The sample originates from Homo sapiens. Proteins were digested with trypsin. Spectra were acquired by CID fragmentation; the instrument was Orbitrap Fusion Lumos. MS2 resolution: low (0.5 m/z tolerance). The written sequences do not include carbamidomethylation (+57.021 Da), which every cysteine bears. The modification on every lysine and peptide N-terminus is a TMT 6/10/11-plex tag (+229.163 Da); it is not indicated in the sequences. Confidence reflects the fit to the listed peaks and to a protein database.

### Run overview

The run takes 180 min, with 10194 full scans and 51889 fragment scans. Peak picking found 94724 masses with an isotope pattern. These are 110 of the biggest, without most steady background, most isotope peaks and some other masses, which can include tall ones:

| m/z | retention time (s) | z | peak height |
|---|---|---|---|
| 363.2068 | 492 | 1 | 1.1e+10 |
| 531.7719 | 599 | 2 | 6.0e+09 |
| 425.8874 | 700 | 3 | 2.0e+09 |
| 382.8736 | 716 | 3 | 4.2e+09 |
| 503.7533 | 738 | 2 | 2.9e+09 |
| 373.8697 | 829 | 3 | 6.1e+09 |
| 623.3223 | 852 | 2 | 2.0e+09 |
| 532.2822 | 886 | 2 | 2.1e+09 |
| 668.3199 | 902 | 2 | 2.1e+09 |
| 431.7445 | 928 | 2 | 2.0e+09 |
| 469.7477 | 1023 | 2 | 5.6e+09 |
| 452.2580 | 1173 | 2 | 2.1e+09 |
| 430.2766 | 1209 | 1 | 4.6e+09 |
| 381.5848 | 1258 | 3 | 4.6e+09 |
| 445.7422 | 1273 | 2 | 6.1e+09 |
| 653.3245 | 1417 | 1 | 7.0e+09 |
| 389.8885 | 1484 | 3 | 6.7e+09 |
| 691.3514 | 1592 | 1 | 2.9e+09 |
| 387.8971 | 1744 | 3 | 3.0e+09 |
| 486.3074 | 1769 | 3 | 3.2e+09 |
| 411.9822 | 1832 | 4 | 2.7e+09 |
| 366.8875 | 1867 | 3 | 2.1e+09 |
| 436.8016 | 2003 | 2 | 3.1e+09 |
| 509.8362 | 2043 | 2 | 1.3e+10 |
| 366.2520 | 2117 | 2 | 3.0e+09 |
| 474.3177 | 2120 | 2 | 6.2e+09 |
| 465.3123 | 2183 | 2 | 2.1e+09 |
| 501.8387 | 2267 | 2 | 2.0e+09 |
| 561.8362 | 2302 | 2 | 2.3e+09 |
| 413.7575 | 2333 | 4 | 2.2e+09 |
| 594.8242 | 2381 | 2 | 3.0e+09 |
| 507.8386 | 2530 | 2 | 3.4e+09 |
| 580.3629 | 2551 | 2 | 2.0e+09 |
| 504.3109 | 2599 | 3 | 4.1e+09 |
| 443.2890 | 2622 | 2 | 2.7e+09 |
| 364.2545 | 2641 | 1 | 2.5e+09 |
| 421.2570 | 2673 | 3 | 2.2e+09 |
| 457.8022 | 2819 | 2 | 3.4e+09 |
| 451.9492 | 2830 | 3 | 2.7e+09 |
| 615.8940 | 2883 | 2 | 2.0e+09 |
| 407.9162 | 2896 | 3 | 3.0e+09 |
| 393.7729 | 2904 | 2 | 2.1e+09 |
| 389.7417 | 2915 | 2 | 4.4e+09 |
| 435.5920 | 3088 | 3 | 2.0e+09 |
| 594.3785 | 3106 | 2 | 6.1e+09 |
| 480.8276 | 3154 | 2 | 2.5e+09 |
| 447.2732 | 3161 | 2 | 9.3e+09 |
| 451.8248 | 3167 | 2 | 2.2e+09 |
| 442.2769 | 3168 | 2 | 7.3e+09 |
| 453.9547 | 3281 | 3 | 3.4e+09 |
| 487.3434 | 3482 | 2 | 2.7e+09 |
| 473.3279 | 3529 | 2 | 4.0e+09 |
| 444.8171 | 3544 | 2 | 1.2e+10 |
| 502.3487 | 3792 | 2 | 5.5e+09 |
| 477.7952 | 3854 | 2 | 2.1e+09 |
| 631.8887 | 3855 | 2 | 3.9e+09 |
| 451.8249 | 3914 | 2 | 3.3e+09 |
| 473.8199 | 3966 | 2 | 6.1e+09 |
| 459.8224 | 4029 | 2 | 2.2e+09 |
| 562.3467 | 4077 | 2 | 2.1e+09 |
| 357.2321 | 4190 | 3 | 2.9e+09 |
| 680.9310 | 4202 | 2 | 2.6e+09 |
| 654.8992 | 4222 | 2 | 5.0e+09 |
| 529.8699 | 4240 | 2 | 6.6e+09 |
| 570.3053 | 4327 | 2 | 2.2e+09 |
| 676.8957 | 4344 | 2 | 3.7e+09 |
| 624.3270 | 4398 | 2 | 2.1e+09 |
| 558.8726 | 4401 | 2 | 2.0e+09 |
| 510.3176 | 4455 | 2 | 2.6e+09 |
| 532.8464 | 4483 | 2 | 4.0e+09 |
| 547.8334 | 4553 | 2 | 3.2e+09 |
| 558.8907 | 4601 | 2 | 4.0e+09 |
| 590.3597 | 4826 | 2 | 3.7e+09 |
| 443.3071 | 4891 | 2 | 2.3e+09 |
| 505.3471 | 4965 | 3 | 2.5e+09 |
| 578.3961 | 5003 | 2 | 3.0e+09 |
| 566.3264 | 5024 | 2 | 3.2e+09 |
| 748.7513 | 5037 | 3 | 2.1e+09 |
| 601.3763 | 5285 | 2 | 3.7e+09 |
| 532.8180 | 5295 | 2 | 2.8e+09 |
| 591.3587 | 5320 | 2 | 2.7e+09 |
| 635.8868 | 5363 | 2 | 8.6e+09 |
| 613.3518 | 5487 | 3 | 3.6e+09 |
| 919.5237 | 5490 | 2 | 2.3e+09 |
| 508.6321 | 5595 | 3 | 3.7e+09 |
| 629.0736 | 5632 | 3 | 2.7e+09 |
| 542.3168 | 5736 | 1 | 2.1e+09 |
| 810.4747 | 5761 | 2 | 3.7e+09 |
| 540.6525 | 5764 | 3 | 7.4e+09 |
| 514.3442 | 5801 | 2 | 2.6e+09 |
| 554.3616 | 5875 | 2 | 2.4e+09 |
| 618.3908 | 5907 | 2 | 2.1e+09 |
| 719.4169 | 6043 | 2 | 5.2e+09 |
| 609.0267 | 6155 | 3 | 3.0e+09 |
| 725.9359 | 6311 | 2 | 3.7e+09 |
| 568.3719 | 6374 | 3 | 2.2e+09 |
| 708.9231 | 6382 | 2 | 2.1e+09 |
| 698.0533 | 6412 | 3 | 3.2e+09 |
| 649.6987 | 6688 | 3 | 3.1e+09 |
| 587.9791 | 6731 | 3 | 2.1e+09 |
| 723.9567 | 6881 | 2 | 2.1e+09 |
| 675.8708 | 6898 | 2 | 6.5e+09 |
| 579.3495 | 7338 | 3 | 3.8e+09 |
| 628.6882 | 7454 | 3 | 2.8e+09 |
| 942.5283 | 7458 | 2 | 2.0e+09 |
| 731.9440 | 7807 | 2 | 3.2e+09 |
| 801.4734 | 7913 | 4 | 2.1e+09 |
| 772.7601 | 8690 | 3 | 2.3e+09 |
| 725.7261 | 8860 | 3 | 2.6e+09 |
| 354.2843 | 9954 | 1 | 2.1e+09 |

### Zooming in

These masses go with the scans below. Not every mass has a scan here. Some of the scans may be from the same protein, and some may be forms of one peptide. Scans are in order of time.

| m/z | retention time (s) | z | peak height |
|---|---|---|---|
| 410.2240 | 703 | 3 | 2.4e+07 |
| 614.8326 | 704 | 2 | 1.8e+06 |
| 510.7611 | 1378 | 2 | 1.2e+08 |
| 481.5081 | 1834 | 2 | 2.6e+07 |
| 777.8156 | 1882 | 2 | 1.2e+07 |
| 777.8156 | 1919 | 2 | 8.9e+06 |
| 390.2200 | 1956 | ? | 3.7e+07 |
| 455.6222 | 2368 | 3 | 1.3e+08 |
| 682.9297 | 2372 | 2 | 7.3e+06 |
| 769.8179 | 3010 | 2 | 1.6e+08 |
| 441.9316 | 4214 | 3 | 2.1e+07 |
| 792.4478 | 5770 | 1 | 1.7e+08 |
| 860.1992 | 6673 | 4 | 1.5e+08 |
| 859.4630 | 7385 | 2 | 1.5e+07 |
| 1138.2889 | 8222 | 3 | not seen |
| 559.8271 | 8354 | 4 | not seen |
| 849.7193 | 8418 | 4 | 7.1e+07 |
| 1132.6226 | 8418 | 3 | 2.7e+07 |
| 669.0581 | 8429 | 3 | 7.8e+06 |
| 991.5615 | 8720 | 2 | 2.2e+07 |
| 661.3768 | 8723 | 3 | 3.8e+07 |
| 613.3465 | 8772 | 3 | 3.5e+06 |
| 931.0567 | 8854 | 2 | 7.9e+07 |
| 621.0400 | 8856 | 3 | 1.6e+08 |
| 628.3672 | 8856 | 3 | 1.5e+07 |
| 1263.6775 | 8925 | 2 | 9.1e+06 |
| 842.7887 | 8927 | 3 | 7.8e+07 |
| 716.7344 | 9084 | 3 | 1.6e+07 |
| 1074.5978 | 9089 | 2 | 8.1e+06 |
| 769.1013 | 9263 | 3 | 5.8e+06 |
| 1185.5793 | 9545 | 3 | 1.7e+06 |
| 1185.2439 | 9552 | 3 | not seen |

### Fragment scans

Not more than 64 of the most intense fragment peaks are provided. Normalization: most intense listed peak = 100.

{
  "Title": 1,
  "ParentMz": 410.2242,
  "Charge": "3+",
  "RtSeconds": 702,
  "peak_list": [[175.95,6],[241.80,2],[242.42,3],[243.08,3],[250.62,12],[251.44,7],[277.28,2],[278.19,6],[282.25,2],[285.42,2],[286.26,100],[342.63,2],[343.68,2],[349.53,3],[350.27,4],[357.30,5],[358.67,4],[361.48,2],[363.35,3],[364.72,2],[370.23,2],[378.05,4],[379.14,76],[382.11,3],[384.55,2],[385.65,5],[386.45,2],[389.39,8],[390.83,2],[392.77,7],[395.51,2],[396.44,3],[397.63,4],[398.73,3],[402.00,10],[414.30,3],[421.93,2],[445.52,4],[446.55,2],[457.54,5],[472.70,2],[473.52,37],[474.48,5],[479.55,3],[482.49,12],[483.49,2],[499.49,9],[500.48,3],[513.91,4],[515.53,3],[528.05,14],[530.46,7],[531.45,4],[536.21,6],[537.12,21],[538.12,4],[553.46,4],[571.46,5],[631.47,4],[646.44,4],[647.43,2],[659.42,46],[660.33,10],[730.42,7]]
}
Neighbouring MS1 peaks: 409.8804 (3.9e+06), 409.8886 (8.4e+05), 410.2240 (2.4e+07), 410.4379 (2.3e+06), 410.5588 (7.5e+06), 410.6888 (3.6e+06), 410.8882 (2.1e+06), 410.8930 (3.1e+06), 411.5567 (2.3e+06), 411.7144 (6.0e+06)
Assigned peaks: 499.49 (y4), 250.62 (y4^2+), 379.14 (y7^2+), 473.52 (b2), 530.46 (b3), 659.42 (b4), 730.42 (b5), 528.05 (b8^2+), 482.49 (y4-17), 474.48 (b2 13C), 483.49 (y4-17 13C), 500.48 (y4 13C), 660.33 (b4 13C)
Sequence: QDGEAPARR (0.99)

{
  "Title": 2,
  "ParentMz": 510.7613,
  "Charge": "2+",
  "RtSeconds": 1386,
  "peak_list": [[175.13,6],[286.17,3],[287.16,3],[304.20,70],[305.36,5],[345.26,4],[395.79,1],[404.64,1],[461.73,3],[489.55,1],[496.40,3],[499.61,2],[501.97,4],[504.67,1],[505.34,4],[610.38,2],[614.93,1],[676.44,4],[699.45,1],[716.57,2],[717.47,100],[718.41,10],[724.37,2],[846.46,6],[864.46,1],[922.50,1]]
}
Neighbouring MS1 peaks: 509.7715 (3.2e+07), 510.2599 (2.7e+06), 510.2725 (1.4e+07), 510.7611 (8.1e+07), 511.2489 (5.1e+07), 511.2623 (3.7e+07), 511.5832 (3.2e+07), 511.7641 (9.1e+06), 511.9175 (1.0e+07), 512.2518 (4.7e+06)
Assigned peaks: 175.13 (y1), 304.20 (y2), 676.44 (y6), 345.26 (b1), 717.47 (b5), 846.46 (b6), 286.17 (y2-18), 287.16 (y2-17), 699.45 (b5-18), 501.97 (precursor-18^2+), 718.41 (b5 13C)
Sequence: DGLSDER (0.95)

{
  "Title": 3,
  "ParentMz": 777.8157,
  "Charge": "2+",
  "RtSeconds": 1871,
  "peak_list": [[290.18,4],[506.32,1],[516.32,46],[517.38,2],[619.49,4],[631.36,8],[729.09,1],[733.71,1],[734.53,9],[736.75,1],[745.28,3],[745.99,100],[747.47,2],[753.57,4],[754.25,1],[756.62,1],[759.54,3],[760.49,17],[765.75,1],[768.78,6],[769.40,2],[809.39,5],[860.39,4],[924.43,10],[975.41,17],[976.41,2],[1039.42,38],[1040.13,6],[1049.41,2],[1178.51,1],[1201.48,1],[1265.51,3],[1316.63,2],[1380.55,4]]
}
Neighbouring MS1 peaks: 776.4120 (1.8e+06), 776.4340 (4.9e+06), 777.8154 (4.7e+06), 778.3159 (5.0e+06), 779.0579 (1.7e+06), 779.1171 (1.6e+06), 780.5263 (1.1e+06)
Assigned peaks: 290.18 (y2), 516.32 (y4), 631.36 (y5), 1049.41 (y9), 506.32 (b2), 809.39 (b5), 924.43 (b6), 1039.42 (b7), 1265.51 (b9), 1380.55 (b10), 975.41 (y8-17), 768.78 (precursor-18^2+), 517.38 (y4 13C), 976.41 (y8-17 13C)
Sequence: M(ox)EGMDDDPEDR (0.99)

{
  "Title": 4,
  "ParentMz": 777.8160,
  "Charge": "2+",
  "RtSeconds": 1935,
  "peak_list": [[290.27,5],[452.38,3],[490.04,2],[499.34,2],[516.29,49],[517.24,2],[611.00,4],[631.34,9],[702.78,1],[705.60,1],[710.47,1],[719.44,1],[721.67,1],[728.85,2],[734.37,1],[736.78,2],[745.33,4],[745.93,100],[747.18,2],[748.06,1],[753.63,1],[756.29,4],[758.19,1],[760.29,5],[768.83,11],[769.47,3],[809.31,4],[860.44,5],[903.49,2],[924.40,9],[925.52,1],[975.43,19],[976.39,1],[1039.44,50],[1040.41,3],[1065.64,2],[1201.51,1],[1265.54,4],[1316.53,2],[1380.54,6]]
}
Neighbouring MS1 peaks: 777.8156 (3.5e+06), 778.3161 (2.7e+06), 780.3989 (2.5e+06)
Same precursor as scan 3. A modification may sit on another residue here, which would move the fragments between the two sites. The peaks in common include scan 3's b5, b6, b7, b9, b10, y2, y4 and y5.
Assigned peaks: 290.27 (y2), 516.29 (y4), 631.34 (y5), 809.31 (b5), 924.40 (b6), 1039.44 (b7), 1265.54 (b9), 1380.54 (b10), 768.83 (precursor-18^2+), 517.24 (y4 13C), 925.52 (b6 13C), 1040.41 (b7 13C)
Sequence: MEGM(ox)DDDPEDR (0.85); else M(ox)EGMDDDPEDR (0.10)
These differ only in where the modification sits.

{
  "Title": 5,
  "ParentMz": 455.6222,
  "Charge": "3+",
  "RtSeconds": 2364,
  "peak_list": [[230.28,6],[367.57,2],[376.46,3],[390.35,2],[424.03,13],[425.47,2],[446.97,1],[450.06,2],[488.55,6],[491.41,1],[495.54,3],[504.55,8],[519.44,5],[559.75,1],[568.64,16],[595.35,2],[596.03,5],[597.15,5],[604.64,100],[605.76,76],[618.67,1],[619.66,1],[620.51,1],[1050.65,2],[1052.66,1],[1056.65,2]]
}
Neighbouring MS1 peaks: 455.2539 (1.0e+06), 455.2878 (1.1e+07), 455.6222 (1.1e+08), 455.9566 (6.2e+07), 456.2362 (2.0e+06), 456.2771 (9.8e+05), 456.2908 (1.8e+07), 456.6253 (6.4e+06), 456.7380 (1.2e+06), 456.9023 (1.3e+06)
Assigned peaks: 376.46 (y1), 424.03 (y5^2+), 519.44 (b3), 495.54 (b7^2+), 390.35 (a2)
Sequence: STTIIFPK (0.90)

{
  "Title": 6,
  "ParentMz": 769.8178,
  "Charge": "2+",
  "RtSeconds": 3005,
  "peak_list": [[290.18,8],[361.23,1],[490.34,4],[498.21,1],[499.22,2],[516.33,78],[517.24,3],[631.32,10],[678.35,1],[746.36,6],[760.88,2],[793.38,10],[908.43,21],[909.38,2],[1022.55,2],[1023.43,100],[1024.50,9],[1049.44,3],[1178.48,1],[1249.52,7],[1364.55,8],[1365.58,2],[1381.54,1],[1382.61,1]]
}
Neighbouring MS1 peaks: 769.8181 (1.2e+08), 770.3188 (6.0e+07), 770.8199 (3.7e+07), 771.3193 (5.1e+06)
Relative to scan 3, the neutral mass is about 16.00 Da lighter. Recurring here: that scan's y2, y4, y5 and y9. Moved by the same mass: scan 3's b2 to 490.34, b5 to 793.38, b6 to 908.43, b7 to 1023.43, b9 to 1249.52.
Assigned peaks: 290.18 (y2), 516.33 (y4), 631.32 (y5), 746.36 (y6), 1049.44 (y9), 1178.48 (y10), 361.23 (b1), 490.34 (b2), 678.35 (b4), 793.38 (b5), 908.43 (b6), 1023.43 (b7), 1249.52 (b9), 1364.55 (b10), 499.22 (y4-17), 760.88 (precursor-18^2+), 517.24 (y4 13C), 909.38 (b6 13C), 1024.50 (b7 13C), 1365.58 (b10 13C)
Sequence: MEGMDDDPEDR (0.99)

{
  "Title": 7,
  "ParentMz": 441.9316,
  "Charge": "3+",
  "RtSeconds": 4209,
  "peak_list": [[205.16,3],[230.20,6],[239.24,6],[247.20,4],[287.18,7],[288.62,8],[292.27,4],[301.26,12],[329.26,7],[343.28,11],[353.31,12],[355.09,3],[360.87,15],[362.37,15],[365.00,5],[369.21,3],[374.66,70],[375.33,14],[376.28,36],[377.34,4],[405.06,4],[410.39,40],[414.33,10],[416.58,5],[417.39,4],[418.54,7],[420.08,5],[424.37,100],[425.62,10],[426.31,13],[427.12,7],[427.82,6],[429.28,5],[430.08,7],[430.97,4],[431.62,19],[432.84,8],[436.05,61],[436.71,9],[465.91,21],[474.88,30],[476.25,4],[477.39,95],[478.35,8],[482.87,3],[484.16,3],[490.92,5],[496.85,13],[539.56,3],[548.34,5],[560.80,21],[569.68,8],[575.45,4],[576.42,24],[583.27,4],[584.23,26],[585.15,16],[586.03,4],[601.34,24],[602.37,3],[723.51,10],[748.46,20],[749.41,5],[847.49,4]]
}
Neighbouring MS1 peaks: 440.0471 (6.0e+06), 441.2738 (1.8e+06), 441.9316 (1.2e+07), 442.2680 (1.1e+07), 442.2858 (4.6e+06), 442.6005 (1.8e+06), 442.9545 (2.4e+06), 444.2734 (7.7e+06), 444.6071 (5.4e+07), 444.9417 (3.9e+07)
Assigned peaks: 376.28 (y1), 576.42 (y3), 288.62 (y3^2+), 723.51 (y4), 362.37 (y4^2+), 601.34 (b3), 301.26 (b3^2+), 748.46 (b4), 374.66 (b4^2+), 474.88 (b6^2+), 353.31 (y4-18^2+), 465.91 (b6-18^2+), 436.05 (precursor-18^3+), 377.34 (y1 13C), 602.37 (b3 13C), 749.41 (b4 13C)
Sequence: RQSM(ox)TVK (0.90)

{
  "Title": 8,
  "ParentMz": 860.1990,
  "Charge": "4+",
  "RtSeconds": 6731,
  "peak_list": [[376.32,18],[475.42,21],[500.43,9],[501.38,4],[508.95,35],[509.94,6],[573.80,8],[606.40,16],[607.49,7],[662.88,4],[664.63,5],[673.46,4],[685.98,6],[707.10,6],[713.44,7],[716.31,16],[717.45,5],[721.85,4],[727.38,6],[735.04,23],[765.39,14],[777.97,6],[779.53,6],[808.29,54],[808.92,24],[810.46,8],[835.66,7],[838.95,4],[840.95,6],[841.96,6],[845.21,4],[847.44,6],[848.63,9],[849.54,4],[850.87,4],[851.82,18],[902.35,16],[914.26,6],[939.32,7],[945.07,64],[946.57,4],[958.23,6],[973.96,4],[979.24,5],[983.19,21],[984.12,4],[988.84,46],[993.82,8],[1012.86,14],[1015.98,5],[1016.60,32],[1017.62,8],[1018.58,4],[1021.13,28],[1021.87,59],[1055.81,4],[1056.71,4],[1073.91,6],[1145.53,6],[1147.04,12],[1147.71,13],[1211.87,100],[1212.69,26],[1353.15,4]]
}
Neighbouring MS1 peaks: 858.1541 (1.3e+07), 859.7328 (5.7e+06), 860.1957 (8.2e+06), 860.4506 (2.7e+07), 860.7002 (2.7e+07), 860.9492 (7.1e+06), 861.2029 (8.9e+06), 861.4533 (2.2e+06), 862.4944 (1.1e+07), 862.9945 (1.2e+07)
Assigned peaks: 376.32 (y1), 475.42 (y2), 1147.71 (y8), 765.39 (b13^2+), 808.92 (b14^2+)
Sequence: VFSGSAVPAPEEESFEVWLEQ(deam)ATEIVK (0.60); else VFSGSAVPAPEEESFEVWLEQATEIVK via the M+1 peak (0.10); else something unlisted (0.30)
The 1 Da shift has two readings: isotope or deamidation.

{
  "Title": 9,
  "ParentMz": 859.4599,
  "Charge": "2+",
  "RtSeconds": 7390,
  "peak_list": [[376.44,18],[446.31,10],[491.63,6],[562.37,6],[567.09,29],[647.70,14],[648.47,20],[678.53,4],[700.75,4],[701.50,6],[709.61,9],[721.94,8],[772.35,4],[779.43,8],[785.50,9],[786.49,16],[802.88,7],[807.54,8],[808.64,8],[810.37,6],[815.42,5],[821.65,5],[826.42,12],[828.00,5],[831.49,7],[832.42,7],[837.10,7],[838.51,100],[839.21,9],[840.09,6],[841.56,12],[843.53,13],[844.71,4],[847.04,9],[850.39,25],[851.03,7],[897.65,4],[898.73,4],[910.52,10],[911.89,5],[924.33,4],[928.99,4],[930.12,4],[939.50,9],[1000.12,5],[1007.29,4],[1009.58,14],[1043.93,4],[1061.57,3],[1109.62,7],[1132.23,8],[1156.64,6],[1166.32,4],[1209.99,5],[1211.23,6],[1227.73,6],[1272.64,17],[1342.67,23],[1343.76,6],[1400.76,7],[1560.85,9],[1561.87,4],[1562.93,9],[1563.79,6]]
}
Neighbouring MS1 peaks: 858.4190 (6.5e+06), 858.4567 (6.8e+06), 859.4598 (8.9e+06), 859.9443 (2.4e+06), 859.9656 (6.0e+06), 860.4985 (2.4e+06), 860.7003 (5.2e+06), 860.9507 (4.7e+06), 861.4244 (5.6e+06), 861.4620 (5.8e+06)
Assigned peaks: 376.44 (y1), 562.37 (y3), 709.61 (y4), 939.50 (y6), 1109.62 (y8), 1272.64 (y9), 446.31 (b2), 779.43 (b5), 910.52 (b6), 1009.58 (b7), 1156.64 (b8), 1227.73 (b9), 1342.67 (b10), 648.47 (b4-18), 850.39 (precursor-18^2+), 1343.76 (b10 13C)
Sequence: TDYGLMVFADK (0.90)

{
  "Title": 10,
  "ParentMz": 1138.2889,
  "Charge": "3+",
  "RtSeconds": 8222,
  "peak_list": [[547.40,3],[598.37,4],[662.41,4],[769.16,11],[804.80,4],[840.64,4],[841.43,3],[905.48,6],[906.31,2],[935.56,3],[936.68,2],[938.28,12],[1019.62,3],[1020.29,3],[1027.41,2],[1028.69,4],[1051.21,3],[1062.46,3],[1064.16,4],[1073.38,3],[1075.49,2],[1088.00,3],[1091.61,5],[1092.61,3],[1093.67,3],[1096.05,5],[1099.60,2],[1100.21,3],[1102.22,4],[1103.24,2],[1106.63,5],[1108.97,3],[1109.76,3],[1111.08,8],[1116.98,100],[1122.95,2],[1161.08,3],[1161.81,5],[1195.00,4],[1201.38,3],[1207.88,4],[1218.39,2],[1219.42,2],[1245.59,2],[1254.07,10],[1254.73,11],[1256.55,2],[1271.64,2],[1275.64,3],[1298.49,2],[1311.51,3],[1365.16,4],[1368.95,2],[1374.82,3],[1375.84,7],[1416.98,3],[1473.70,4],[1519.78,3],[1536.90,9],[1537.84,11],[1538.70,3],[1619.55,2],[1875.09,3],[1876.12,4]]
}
Assigned peaks: 935.56 (y9), 1536.90 (y12), 769.16 (y12^2+), 804.80 (y13^2+), 938.28 (y16^2+), 1019.62 (y17^2+), 1254.07 (y21^2+), 1375.84 (y23^2+), 547.40 (b3), 662.41 (b4), 905.48 (b6), 1091.61 (b7), 1275.64 (b9), 1374.82 (b10), 1537.84 (b11), 1619.55 (b26^2+), 1519.78 (b11-18), 906.31 (b6 13C), 1092.61 (b7 13C), 1538.70 (b11 13C)
Sequence: M(ox)AVDQDWPSVYPVAAPFKPSAVPLPVR via the M+1 peak (0.90)

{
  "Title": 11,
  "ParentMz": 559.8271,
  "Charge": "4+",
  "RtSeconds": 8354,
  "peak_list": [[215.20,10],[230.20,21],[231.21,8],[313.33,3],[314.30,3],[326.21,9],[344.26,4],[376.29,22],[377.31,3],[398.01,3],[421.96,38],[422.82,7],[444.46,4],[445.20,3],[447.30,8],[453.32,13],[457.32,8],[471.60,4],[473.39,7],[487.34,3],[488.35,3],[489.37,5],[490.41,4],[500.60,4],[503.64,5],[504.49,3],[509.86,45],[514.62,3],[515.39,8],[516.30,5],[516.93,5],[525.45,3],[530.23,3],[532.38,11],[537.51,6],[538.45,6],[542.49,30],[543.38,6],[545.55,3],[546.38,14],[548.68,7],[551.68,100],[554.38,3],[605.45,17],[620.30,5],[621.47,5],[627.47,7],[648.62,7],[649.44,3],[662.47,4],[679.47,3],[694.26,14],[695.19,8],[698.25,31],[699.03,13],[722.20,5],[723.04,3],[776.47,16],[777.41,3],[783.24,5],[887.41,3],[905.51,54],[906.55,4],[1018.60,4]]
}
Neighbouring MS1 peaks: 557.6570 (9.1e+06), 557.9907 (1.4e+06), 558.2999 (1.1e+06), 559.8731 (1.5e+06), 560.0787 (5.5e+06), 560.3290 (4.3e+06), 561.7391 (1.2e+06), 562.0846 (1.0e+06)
Assigned peaks: no assignments
Sequence: not identified

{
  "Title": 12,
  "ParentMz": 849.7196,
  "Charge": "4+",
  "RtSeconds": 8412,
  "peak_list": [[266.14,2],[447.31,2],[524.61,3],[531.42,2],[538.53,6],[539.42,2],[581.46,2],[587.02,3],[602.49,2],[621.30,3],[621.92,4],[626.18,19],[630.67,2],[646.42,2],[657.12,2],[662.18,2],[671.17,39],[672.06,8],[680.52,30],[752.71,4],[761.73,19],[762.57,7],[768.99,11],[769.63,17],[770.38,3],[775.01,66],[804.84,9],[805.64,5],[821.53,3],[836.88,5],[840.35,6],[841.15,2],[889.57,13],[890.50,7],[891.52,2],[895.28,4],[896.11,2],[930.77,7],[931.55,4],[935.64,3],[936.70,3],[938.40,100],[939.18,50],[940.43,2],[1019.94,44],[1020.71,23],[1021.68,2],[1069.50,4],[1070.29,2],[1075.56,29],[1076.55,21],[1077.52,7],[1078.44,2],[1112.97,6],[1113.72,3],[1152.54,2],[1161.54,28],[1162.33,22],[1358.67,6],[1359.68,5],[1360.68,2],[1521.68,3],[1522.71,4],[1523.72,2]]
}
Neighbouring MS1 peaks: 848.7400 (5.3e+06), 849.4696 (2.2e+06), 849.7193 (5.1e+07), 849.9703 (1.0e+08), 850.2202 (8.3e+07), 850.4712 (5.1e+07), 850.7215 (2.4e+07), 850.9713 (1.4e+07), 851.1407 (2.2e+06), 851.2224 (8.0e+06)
Assigned peaks: 581.46 (y5), 680.52 (y6), 935.64 (y9), 804.84 (y13^2+), 840.35 (y14^2+), 938.40 (y16^2+), 626.18 (y16^3+), 1019.94 (y17^2+), 1069.50 (y18^2+), 1112.97 (y19^2+), 1161.54 (y20^2+), 531.42 (b3), 646.42 (b4), 1075.56 (b7), 1358.67 (b10), 1521.68 (b11), 761.73 (b11^2+), 895.28 (b14^2+), 930.77 (b15^2+), 821.53 (y8-17), 889.57 (b6 or y15^2+), 936.70 (y9 13C), 1076.55 (b7 13C), 1359.68 (b10 13C)
Sequence: MAVDQDWPSVYPVAAPFKPSAVPLPVR (0.99)

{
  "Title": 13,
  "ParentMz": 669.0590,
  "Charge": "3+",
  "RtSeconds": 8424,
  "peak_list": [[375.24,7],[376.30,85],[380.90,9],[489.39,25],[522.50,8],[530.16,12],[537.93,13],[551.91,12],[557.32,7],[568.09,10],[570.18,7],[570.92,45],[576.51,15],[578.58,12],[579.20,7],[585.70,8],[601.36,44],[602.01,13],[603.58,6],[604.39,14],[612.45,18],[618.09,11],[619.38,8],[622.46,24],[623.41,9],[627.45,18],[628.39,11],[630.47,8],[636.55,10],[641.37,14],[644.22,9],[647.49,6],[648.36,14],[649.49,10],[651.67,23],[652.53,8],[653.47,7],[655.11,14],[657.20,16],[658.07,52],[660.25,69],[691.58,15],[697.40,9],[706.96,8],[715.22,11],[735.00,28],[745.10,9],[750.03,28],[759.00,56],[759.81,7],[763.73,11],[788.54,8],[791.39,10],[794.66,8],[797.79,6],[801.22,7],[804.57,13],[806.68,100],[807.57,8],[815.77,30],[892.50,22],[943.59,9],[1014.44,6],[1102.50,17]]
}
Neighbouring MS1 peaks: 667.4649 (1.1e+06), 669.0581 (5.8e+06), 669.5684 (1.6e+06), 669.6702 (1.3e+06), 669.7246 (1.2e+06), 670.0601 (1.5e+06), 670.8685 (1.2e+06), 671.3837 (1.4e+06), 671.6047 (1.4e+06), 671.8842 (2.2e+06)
Assigned peaks: 376.30 (y1), 489.39 (y2), 576.51 (y3), 691.58 (y4), 804.57 (y5), 557.32 (y8^2+), 892.50 (b6), 551.91 (b8^2+), 601.36 (b9^2+), 658.07 (b10^2+), 815.77 (b13^2+), 806.68 (b13-18^2+)
Sequence: LFDGTEPIVLDSLK (0.99)

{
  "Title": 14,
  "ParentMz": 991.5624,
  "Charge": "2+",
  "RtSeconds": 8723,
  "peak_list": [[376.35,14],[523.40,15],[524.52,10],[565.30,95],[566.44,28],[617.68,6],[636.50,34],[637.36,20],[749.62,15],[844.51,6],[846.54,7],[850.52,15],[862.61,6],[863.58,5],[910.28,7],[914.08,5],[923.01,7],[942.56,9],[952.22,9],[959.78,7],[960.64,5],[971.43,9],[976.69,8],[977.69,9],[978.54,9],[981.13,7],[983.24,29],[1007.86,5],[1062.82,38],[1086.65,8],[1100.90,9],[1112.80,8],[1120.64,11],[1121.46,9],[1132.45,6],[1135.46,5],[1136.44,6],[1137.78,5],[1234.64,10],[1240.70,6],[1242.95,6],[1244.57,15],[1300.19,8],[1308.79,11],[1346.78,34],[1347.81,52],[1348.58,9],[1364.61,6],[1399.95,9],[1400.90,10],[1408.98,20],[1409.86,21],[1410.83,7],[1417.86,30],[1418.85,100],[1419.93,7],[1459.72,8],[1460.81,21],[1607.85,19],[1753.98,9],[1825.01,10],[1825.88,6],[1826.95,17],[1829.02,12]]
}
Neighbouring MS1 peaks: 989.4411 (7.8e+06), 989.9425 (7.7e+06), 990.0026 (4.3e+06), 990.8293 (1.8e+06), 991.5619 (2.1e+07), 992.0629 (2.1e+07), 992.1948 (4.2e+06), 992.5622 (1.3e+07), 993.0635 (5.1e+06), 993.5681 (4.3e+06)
Assigned peaks: 376.35 (y1), 523.40 (y2), 636.50 (y3), 749.62 (y4), 862.61 (y5), 976.69 (y6), 1417.86 (y10), 565.30 (b3), 846.54 (b6), 1120.64 (b8), 1459.72 (b11), 959.78 (y6-17), 1399.95 (y10-18), 1400.90 (y10-17), 978.54 (a7), 1346.78 (y9 or b10), 566.44 (b3 13C), 1121.46 (b8 13C)
Sequence: GYDAPLCNLLLFK (0.99)

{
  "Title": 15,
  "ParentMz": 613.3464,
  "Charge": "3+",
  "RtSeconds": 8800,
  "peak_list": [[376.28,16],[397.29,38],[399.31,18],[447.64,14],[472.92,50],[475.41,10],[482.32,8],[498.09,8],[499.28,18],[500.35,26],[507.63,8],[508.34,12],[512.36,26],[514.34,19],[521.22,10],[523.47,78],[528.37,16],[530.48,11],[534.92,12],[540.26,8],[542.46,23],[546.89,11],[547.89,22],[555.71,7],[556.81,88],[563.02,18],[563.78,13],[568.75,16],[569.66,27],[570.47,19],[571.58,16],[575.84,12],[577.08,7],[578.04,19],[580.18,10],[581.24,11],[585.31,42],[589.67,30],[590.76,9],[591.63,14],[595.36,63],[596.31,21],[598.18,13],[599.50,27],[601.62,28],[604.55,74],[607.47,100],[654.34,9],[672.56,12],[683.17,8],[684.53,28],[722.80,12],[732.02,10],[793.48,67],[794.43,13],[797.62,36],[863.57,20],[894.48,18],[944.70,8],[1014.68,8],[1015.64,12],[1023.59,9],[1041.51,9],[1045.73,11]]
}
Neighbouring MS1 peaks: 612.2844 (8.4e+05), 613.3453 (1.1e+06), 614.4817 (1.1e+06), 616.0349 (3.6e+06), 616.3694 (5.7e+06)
Assigned peaks: 581.24 (y5), 793.48 (y7), 397.29 (y7^2+), 894.48 (y8), 1041.51 (y9), 521.22 (y9^2+), 578.04 (y10^2+), 684.53 (b4), 797.62 (b5), 944.70 (b6), 1045.73 (b7), 523.47 (b7^2+), 607.47 (precursor-18^3+), 794.43 (y7 13C)
Sequence: DIIILFTPDFTASR (0.90)

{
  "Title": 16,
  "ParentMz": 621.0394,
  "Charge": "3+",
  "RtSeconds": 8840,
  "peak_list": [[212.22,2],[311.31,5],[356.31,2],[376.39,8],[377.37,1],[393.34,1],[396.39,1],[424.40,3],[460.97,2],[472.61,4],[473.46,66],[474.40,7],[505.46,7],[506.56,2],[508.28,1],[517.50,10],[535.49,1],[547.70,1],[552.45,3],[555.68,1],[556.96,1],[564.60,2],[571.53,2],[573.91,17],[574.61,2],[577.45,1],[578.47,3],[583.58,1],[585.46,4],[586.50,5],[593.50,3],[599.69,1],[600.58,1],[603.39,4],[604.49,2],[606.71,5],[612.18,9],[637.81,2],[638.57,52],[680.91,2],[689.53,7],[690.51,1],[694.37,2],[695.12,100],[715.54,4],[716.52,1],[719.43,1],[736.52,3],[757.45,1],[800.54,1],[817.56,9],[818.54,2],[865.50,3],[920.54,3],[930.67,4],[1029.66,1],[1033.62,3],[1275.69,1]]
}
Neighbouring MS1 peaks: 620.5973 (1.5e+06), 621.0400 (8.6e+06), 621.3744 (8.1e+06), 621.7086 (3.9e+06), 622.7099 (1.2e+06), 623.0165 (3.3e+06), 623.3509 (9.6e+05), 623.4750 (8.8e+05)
Assigned peaks: 376.39 (y1), 473.46 (y2), 586.50 (y3), 715.54 (y4), 694.37 (y10^2+), 920.54 (b6), 1033.62 (b7), 517.50 (b7^2+), 573.91 (b8^2+), 638.57 (b9^2+), 377.37 (y1 13C), 716.52 (y4 13C)
Sequence: EDAVLYLLEIPK (0.99)

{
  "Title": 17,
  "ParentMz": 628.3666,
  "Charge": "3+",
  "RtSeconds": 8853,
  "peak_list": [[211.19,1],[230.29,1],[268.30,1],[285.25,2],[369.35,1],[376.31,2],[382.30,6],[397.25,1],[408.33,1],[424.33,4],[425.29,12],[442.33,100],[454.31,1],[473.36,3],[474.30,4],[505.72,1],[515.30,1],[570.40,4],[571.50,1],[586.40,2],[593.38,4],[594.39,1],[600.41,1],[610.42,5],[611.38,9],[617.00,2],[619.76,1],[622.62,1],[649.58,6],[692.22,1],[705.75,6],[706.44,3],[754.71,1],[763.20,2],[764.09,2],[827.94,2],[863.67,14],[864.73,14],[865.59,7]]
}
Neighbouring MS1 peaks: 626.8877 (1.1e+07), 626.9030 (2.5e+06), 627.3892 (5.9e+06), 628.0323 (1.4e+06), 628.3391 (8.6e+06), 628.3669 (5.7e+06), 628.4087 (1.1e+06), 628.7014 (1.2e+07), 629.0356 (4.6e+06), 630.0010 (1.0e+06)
Assigned peaks: 473.36 (y2), 763.20 (y11^2+), 474.30 (b2), 649.58 (b9^2+), 611.38 (y8-18^2+)
Sequence: EDAVLYLLEIPK, carrying a sodium ion in place of a proton (+21.982 Da) at an undetermined site (0.40); else something unlisted (0.60)

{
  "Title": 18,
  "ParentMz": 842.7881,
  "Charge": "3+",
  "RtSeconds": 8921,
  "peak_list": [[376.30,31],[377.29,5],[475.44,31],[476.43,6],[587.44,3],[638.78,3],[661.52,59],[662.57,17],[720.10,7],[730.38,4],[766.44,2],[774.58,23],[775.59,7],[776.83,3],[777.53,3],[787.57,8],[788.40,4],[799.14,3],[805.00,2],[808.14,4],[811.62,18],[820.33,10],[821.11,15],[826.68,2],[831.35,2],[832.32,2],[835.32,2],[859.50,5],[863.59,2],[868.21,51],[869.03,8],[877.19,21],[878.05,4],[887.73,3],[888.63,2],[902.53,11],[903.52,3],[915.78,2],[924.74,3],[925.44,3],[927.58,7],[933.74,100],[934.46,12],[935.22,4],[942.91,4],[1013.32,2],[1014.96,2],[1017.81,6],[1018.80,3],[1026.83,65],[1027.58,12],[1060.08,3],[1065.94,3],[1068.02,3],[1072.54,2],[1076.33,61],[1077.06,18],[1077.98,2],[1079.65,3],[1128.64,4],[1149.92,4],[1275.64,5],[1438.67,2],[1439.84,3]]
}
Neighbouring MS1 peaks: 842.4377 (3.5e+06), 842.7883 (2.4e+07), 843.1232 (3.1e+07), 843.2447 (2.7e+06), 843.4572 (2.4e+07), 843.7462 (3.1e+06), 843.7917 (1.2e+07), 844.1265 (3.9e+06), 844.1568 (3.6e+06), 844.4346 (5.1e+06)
Assigned peaks: 376.30 (y1), 475.44 (y2), 661.52 (y3), 774.58 (y4), 887.73 (y5), 587.44 (b3), 787.57 (b5), 902.53 (b6), 1128.64 (b8), 1275.64 (b9), 1438.67 (b10), 720.10 (b10^2+), 820.33 (b12^2+), 877.19 (b13^2+), 933.74 (b14^2+), 1026.83 (b15^2+), 1076.33 (b16^2+), 811.62 (b12-18^2+), 868.21 (b13-18^2+), 377.29 (y1 13C), 476.43 (y2 13C), 662.57 (y3 13C), 775.59 (y4 13C), 788.40 (b5 13C), 903.52 (b6 13C), 1439.84 (b10 13C)
Sequence: DLESIDPEFYNSLIWVK (0.99)

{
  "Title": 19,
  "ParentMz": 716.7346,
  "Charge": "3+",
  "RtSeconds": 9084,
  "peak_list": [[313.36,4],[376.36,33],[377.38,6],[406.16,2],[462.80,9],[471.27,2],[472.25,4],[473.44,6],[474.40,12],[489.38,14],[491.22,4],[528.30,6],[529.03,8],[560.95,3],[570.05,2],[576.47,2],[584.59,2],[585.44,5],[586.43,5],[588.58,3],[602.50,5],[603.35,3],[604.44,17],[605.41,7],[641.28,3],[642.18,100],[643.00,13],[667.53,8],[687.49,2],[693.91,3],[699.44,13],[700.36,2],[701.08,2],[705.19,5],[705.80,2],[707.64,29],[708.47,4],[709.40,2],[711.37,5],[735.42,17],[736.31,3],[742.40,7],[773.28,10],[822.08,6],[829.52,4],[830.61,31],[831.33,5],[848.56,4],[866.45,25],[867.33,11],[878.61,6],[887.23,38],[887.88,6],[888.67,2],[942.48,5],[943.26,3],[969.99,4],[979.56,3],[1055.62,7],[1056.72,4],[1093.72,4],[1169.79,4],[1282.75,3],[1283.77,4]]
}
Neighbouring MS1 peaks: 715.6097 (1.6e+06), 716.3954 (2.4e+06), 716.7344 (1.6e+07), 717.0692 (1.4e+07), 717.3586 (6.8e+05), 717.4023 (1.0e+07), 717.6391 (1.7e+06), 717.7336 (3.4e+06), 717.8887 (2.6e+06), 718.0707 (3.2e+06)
Assigned peaks: 376.36 (y1), 489.38 (y2), 604.44 (y3), 735.42 (y4), 866.45 (y5), 979.56 (y6), 1093.72 (y7), 742.40 (b6), 829.52 (b7), 942.48 (b8), 1055.62 (b9), 528.30 (b9^2+), 1169.79 (b10), 585.44 (b10^2+), 1282.75 (b11), 642.18 (b11^2+), 707.64 (b12^2+), 773.28 (b13^2+), 830.61 (b14^2+), 887.23 (b15^2+), 586.43 (y3-18), 848.56 (y5-18), 462.80 (b8-18^2+), 377.38 (y1 13C), 605.41 (y3 13C), 736.31 (y4 13C), 867.33 (y5 13C), 1056.72 (b9 13C)
Sequence: GGGNQVSLLNIMMDLK (0.99)

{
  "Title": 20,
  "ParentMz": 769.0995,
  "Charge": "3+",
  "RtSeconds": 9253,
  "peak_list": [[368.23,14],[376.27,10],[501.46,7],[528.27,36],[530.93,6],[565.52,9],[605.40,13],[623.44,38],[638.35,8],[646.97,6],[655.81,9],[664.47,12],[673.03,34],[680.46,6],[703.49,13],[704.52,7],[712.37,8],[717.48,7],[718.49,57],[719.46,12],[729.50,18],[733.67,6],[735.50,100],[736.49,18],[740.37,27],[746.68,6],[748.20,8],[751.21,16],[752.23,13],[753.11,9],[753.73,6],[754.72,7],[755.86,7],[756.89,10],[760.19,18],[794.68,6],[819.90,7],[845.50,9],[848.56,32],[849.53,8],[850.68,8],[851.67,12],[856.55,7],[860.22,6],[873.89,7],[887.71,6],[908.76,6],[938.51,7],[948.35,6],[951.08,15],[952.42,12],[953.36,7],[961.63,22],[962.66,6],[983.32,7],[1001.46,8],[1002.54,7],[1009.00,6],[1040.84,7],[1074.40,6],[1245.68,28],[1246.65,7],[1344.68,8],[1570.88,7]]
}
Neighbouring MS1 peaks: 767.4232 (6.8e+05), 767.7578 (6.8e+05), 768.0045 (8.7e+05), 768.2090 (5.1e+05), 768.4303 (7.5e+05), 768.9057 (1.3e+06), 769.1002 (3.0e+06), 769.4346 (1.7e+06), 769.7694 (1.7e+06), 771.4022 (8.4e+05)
Assigned peaks: 638.35 (y5), 735.50 (y6), 368.23 (y6^2+), 848.56 (y7), 961.63 (y8), 530.93 (y9^2+), 794.68 (y13^2+), 908.76 (y15^2+), 605.40 (b3), 718.49 (b4), 1001.46 (b6), 1245.68 (b8), 623.44 (b8^2+), 1344.68 (b9), 673.03 (b9^2+), 729.50 (b10^2+), 1570.88 (b11), 952.42 (b14^2+), 717.48 (y6-18), 719.46 (b4 13C), 736.49 (y6 13C), 849.53 (y7 13C), 962.66 (y8 13C), 1002.54 (b6 13C), 1246.65 (b8 13C)
Sequence: FLDLPWEDVLLPHVLNR (0.99)

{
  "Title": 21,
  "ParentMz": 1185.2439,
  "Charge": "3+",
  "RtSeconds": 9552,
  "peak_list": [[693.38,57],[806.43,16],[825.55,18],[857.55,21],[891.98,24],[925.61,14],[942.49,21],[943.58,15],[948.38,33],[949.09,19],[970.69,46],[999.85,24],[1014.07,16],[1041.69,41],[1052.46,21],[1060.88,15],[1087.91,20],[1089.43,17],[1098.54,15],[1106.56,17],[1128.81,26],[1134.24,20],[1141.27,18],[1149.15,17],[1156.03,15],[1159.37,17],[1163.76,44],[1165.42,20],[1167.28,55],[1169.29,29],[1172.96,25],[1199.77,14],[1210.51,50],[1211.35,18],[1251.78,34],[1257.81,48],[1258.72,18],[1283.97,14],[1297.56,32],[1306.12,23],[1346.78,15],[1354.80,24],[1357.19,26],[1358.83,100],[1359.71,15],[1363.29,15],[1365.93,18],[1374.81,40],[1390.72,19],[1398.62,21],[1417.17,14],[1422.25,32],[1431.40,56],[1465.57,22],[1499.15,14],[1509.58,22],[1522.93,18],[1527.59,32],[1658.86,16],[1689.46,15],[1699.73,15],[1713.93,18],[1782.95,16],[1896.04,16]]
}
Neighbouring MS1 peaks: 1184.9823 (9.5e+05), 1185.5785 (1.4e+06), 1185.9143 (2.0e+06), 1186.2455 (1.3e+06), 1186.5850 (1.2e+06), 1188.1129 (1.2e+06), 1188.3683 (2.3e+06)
Assigned peaks: 693.38 (y6), 806.43 (y7), 1052.46 (y9), 1210.51 (y11), 1297.56 (y12), 1398.62 (y13), 1527.59 (y14), 1658.86 (y15), 1098.54 (y20^2+), 1149.15 (y21^2+), 857.55 (b5), 970.69 (b6), 1041.69 (b7), 1128.81 (b8), 1257.81 (b9), 1358.83 (b10), 1782.95 (b14), 1896.04 (b15), 948.38 (b15^2+), 1014.07 (b16^2+), 1172.96 (b19^2+), 1251.78 (b21^2+), 1374.81 (b23^2+), 1431.40 (b24^2+), 1163.76 (b19-18^2+), 1365.93 (b23-18^2+), 1422.25 (b24-18^2+), 1211.35 (y11 13C), 1258.72 (b9 13C), 1359.71 (b10 13C)
Sequence: LCLQLIASETPLDVLMETSGTDMLSDSDNR (0.99)

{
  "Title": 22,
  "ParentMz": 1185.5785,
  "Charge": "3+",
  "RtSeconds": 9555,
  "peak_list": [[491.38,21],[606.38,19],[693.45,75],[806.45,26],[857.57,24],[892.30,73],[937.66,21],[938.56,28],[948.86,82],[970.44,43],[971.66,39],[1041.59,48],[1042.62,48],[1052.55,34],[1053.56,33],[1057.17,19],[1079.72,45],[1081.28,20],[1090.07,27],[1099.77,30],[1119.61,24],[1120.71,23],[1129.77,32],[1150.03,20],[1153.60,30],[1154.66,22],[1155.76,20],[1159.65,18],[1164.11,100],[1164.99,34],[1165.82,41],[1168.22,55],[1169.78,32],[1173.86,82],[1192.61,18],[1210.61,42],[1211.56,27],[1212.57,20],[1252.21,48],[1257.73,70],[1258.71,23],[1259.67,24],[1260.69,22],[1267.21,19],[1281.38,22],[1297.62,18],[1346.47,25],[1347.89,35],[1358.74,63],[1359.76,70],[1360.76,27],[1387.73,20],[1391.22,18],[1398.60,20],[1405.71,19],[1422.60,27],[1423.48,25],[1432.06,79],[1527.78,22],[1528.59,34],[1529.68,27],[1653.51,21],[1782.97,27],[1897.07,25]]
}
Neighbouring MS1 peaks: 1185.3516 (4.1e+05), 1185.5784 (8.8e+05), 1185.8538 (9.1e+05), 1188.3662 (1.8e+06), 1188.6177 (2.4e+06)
Assigned peaks: 491.38 (y4), 606.38 (y5), 693.45 (y6), 806.45 (y7), 937.66 (y8), 1052.55 (y9), 1153.60 (y10), 1210.61 (y11), 1297.62 (y12), 1398.60 (y13), 1527.78 (y14), 1405.71 (y26^2+), 857.57 (b5), 970.44 (b6), 1041.59 (b7), 1257.73 (b9), 1358.74 (b10), 1782.97 (b14), 948.86 (b15^2+), 1154.66 (y10 13C), 1211.56 (y11 13C), 1258.71 (b9 13C)
Sequence: LCLQLIASETPLDVLMETSGTDMLSDSDNR via the M+1 peak (0.70); else LCLQ(deam)LIASETPLDVLMETSGTDMLSDSDNR (0.10); else something unlisted (0.20)
The 1 Da shift has two readings: isotope or deamidation.

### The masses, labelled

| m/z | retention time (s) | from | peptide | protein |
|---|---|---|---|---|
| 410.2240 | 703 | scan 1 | QDGEAPARR | SUMF1 |
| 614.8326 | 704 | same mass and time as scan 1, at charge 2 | QDGEAPARR | SUMF1 |
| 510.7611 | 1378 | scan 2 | DGLSDER | RRP1B |
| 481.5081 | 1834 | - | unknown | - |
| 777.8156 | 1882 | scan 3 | M(ox)EGMDDDPEDR | TJP2 |
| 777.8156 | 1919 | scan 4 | MEGM(ox)DDDPEDR (site uncertain) | TJP2 |
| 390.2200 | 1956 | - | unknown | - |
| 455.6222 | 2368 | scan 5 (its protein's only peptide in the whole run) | STTIIFPK | RFLNA (rests on one peptide) |
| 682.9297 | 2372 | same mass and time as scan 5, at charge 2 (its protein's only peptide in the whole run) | STTIIFPK | RFLNA (rests on one peptide) |
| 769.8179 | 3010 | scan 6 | MEGMDDDPEDR | TJP2 |
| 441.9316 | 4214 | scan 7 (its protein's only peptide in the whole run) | RQSM(ox)TVK | BCR (rests on one peptide) |
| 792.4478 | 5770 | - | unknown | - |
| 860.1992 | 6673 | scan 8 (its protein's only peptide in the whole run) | VFSGSAVPAPEEESFEVWLEQ(deam)ATEIVK (uncertain) | PNMA2, if the peptide is right (rests on one peptide) |
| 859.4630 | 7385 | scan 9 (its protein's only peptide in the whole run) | TDYGLMVFADK | ERCC2 (rests on one peptide) |
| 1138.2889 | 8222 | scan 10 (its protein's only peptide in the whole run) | M(ox)AVDQDWPSVYPVAAPFKPSAVPLPVR via the M+1 peak | MRPS35 (rests on one peptide) |
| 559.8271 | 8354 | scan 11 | unknown | - |
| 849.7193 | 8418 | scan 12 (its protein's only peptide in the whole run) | MAVDQDWPSVYPVAAPFKPSAVPLPVR | MRPS35 (rests on one peptide) |
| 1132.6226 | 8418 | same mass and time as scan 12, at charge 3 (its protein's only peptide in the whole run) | MAVDQDWPSVYPVAAPFKPSAVPLPVR | MRPS35 (rests on one peptide) |
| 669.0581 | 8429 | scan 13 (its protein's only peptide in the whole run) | LFDGTEPIVLDSLK | KCTD1 (rests on one peptide) |
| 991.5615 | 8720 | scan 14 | GYDAPLCNLLLFK | ACSL4 |
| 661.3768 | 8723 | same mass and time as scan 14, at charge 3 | GYDAPLCNLLLFK | ACSL4 |
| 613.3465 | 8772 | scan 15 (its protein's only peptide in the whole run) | DIIILFTPDFTASR | TMEM131 (rests on one peptide) |
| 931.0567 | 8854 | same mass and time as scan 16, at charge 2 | EDAVLYLLEIPK | TJP2 |
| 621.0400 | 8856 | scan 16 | EDAVLYLLEIPK | TJP2 |
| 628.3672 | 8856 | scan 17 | EDAVLYLLEIPK with a sodium ion in place of a proton (+21.982 Da) (unlocalised) (only a guess) | TJP2, if the peptide is right |
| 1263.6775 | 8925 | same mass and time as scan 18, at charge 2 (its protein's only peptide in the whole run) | DLESIDPEFYNSLIWVK | ITCH (rests on one peptide) |
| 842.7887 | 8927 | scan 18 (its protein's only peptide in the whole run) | DLESIDPEFYNSLIWVK | ITCH (rests on one peptide) |
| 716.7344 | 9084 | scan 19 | GGGNQVSLLNIMMDLK | CHD3 (or a close relative) |
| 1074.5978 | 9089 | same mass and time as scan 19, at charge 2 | GGGNQVSLLNIMMDLK | CHD3 (or a close relative) |
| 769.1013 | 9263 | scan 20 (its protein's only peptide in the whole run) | FLDLPWEDVLLPHVLNR | FBXL15 (rests on one peptide) |
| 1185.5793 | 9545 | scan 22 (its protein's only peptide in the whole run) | LCLQLIASETPLDVLMETSGTDMLSDSDNR via the M+1 peak (uncertain) | ANKRD28, if the peptide is right (rests on one peptide) |
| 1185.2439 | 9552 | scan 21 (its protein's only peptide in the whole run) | LCLQLIASETPLDVLMETSGTDMLSDSDNR | ANKRD28 (rests on one peptide) |

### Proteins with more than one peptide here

- Scans 3, 4, 6 and 16: 2 peptides of Tight junction protein 2 (TJP2, Q9UDY2). These scans cover residues 569-580 and 890-900 of its 1190 residues. Scan 17 may belong here too.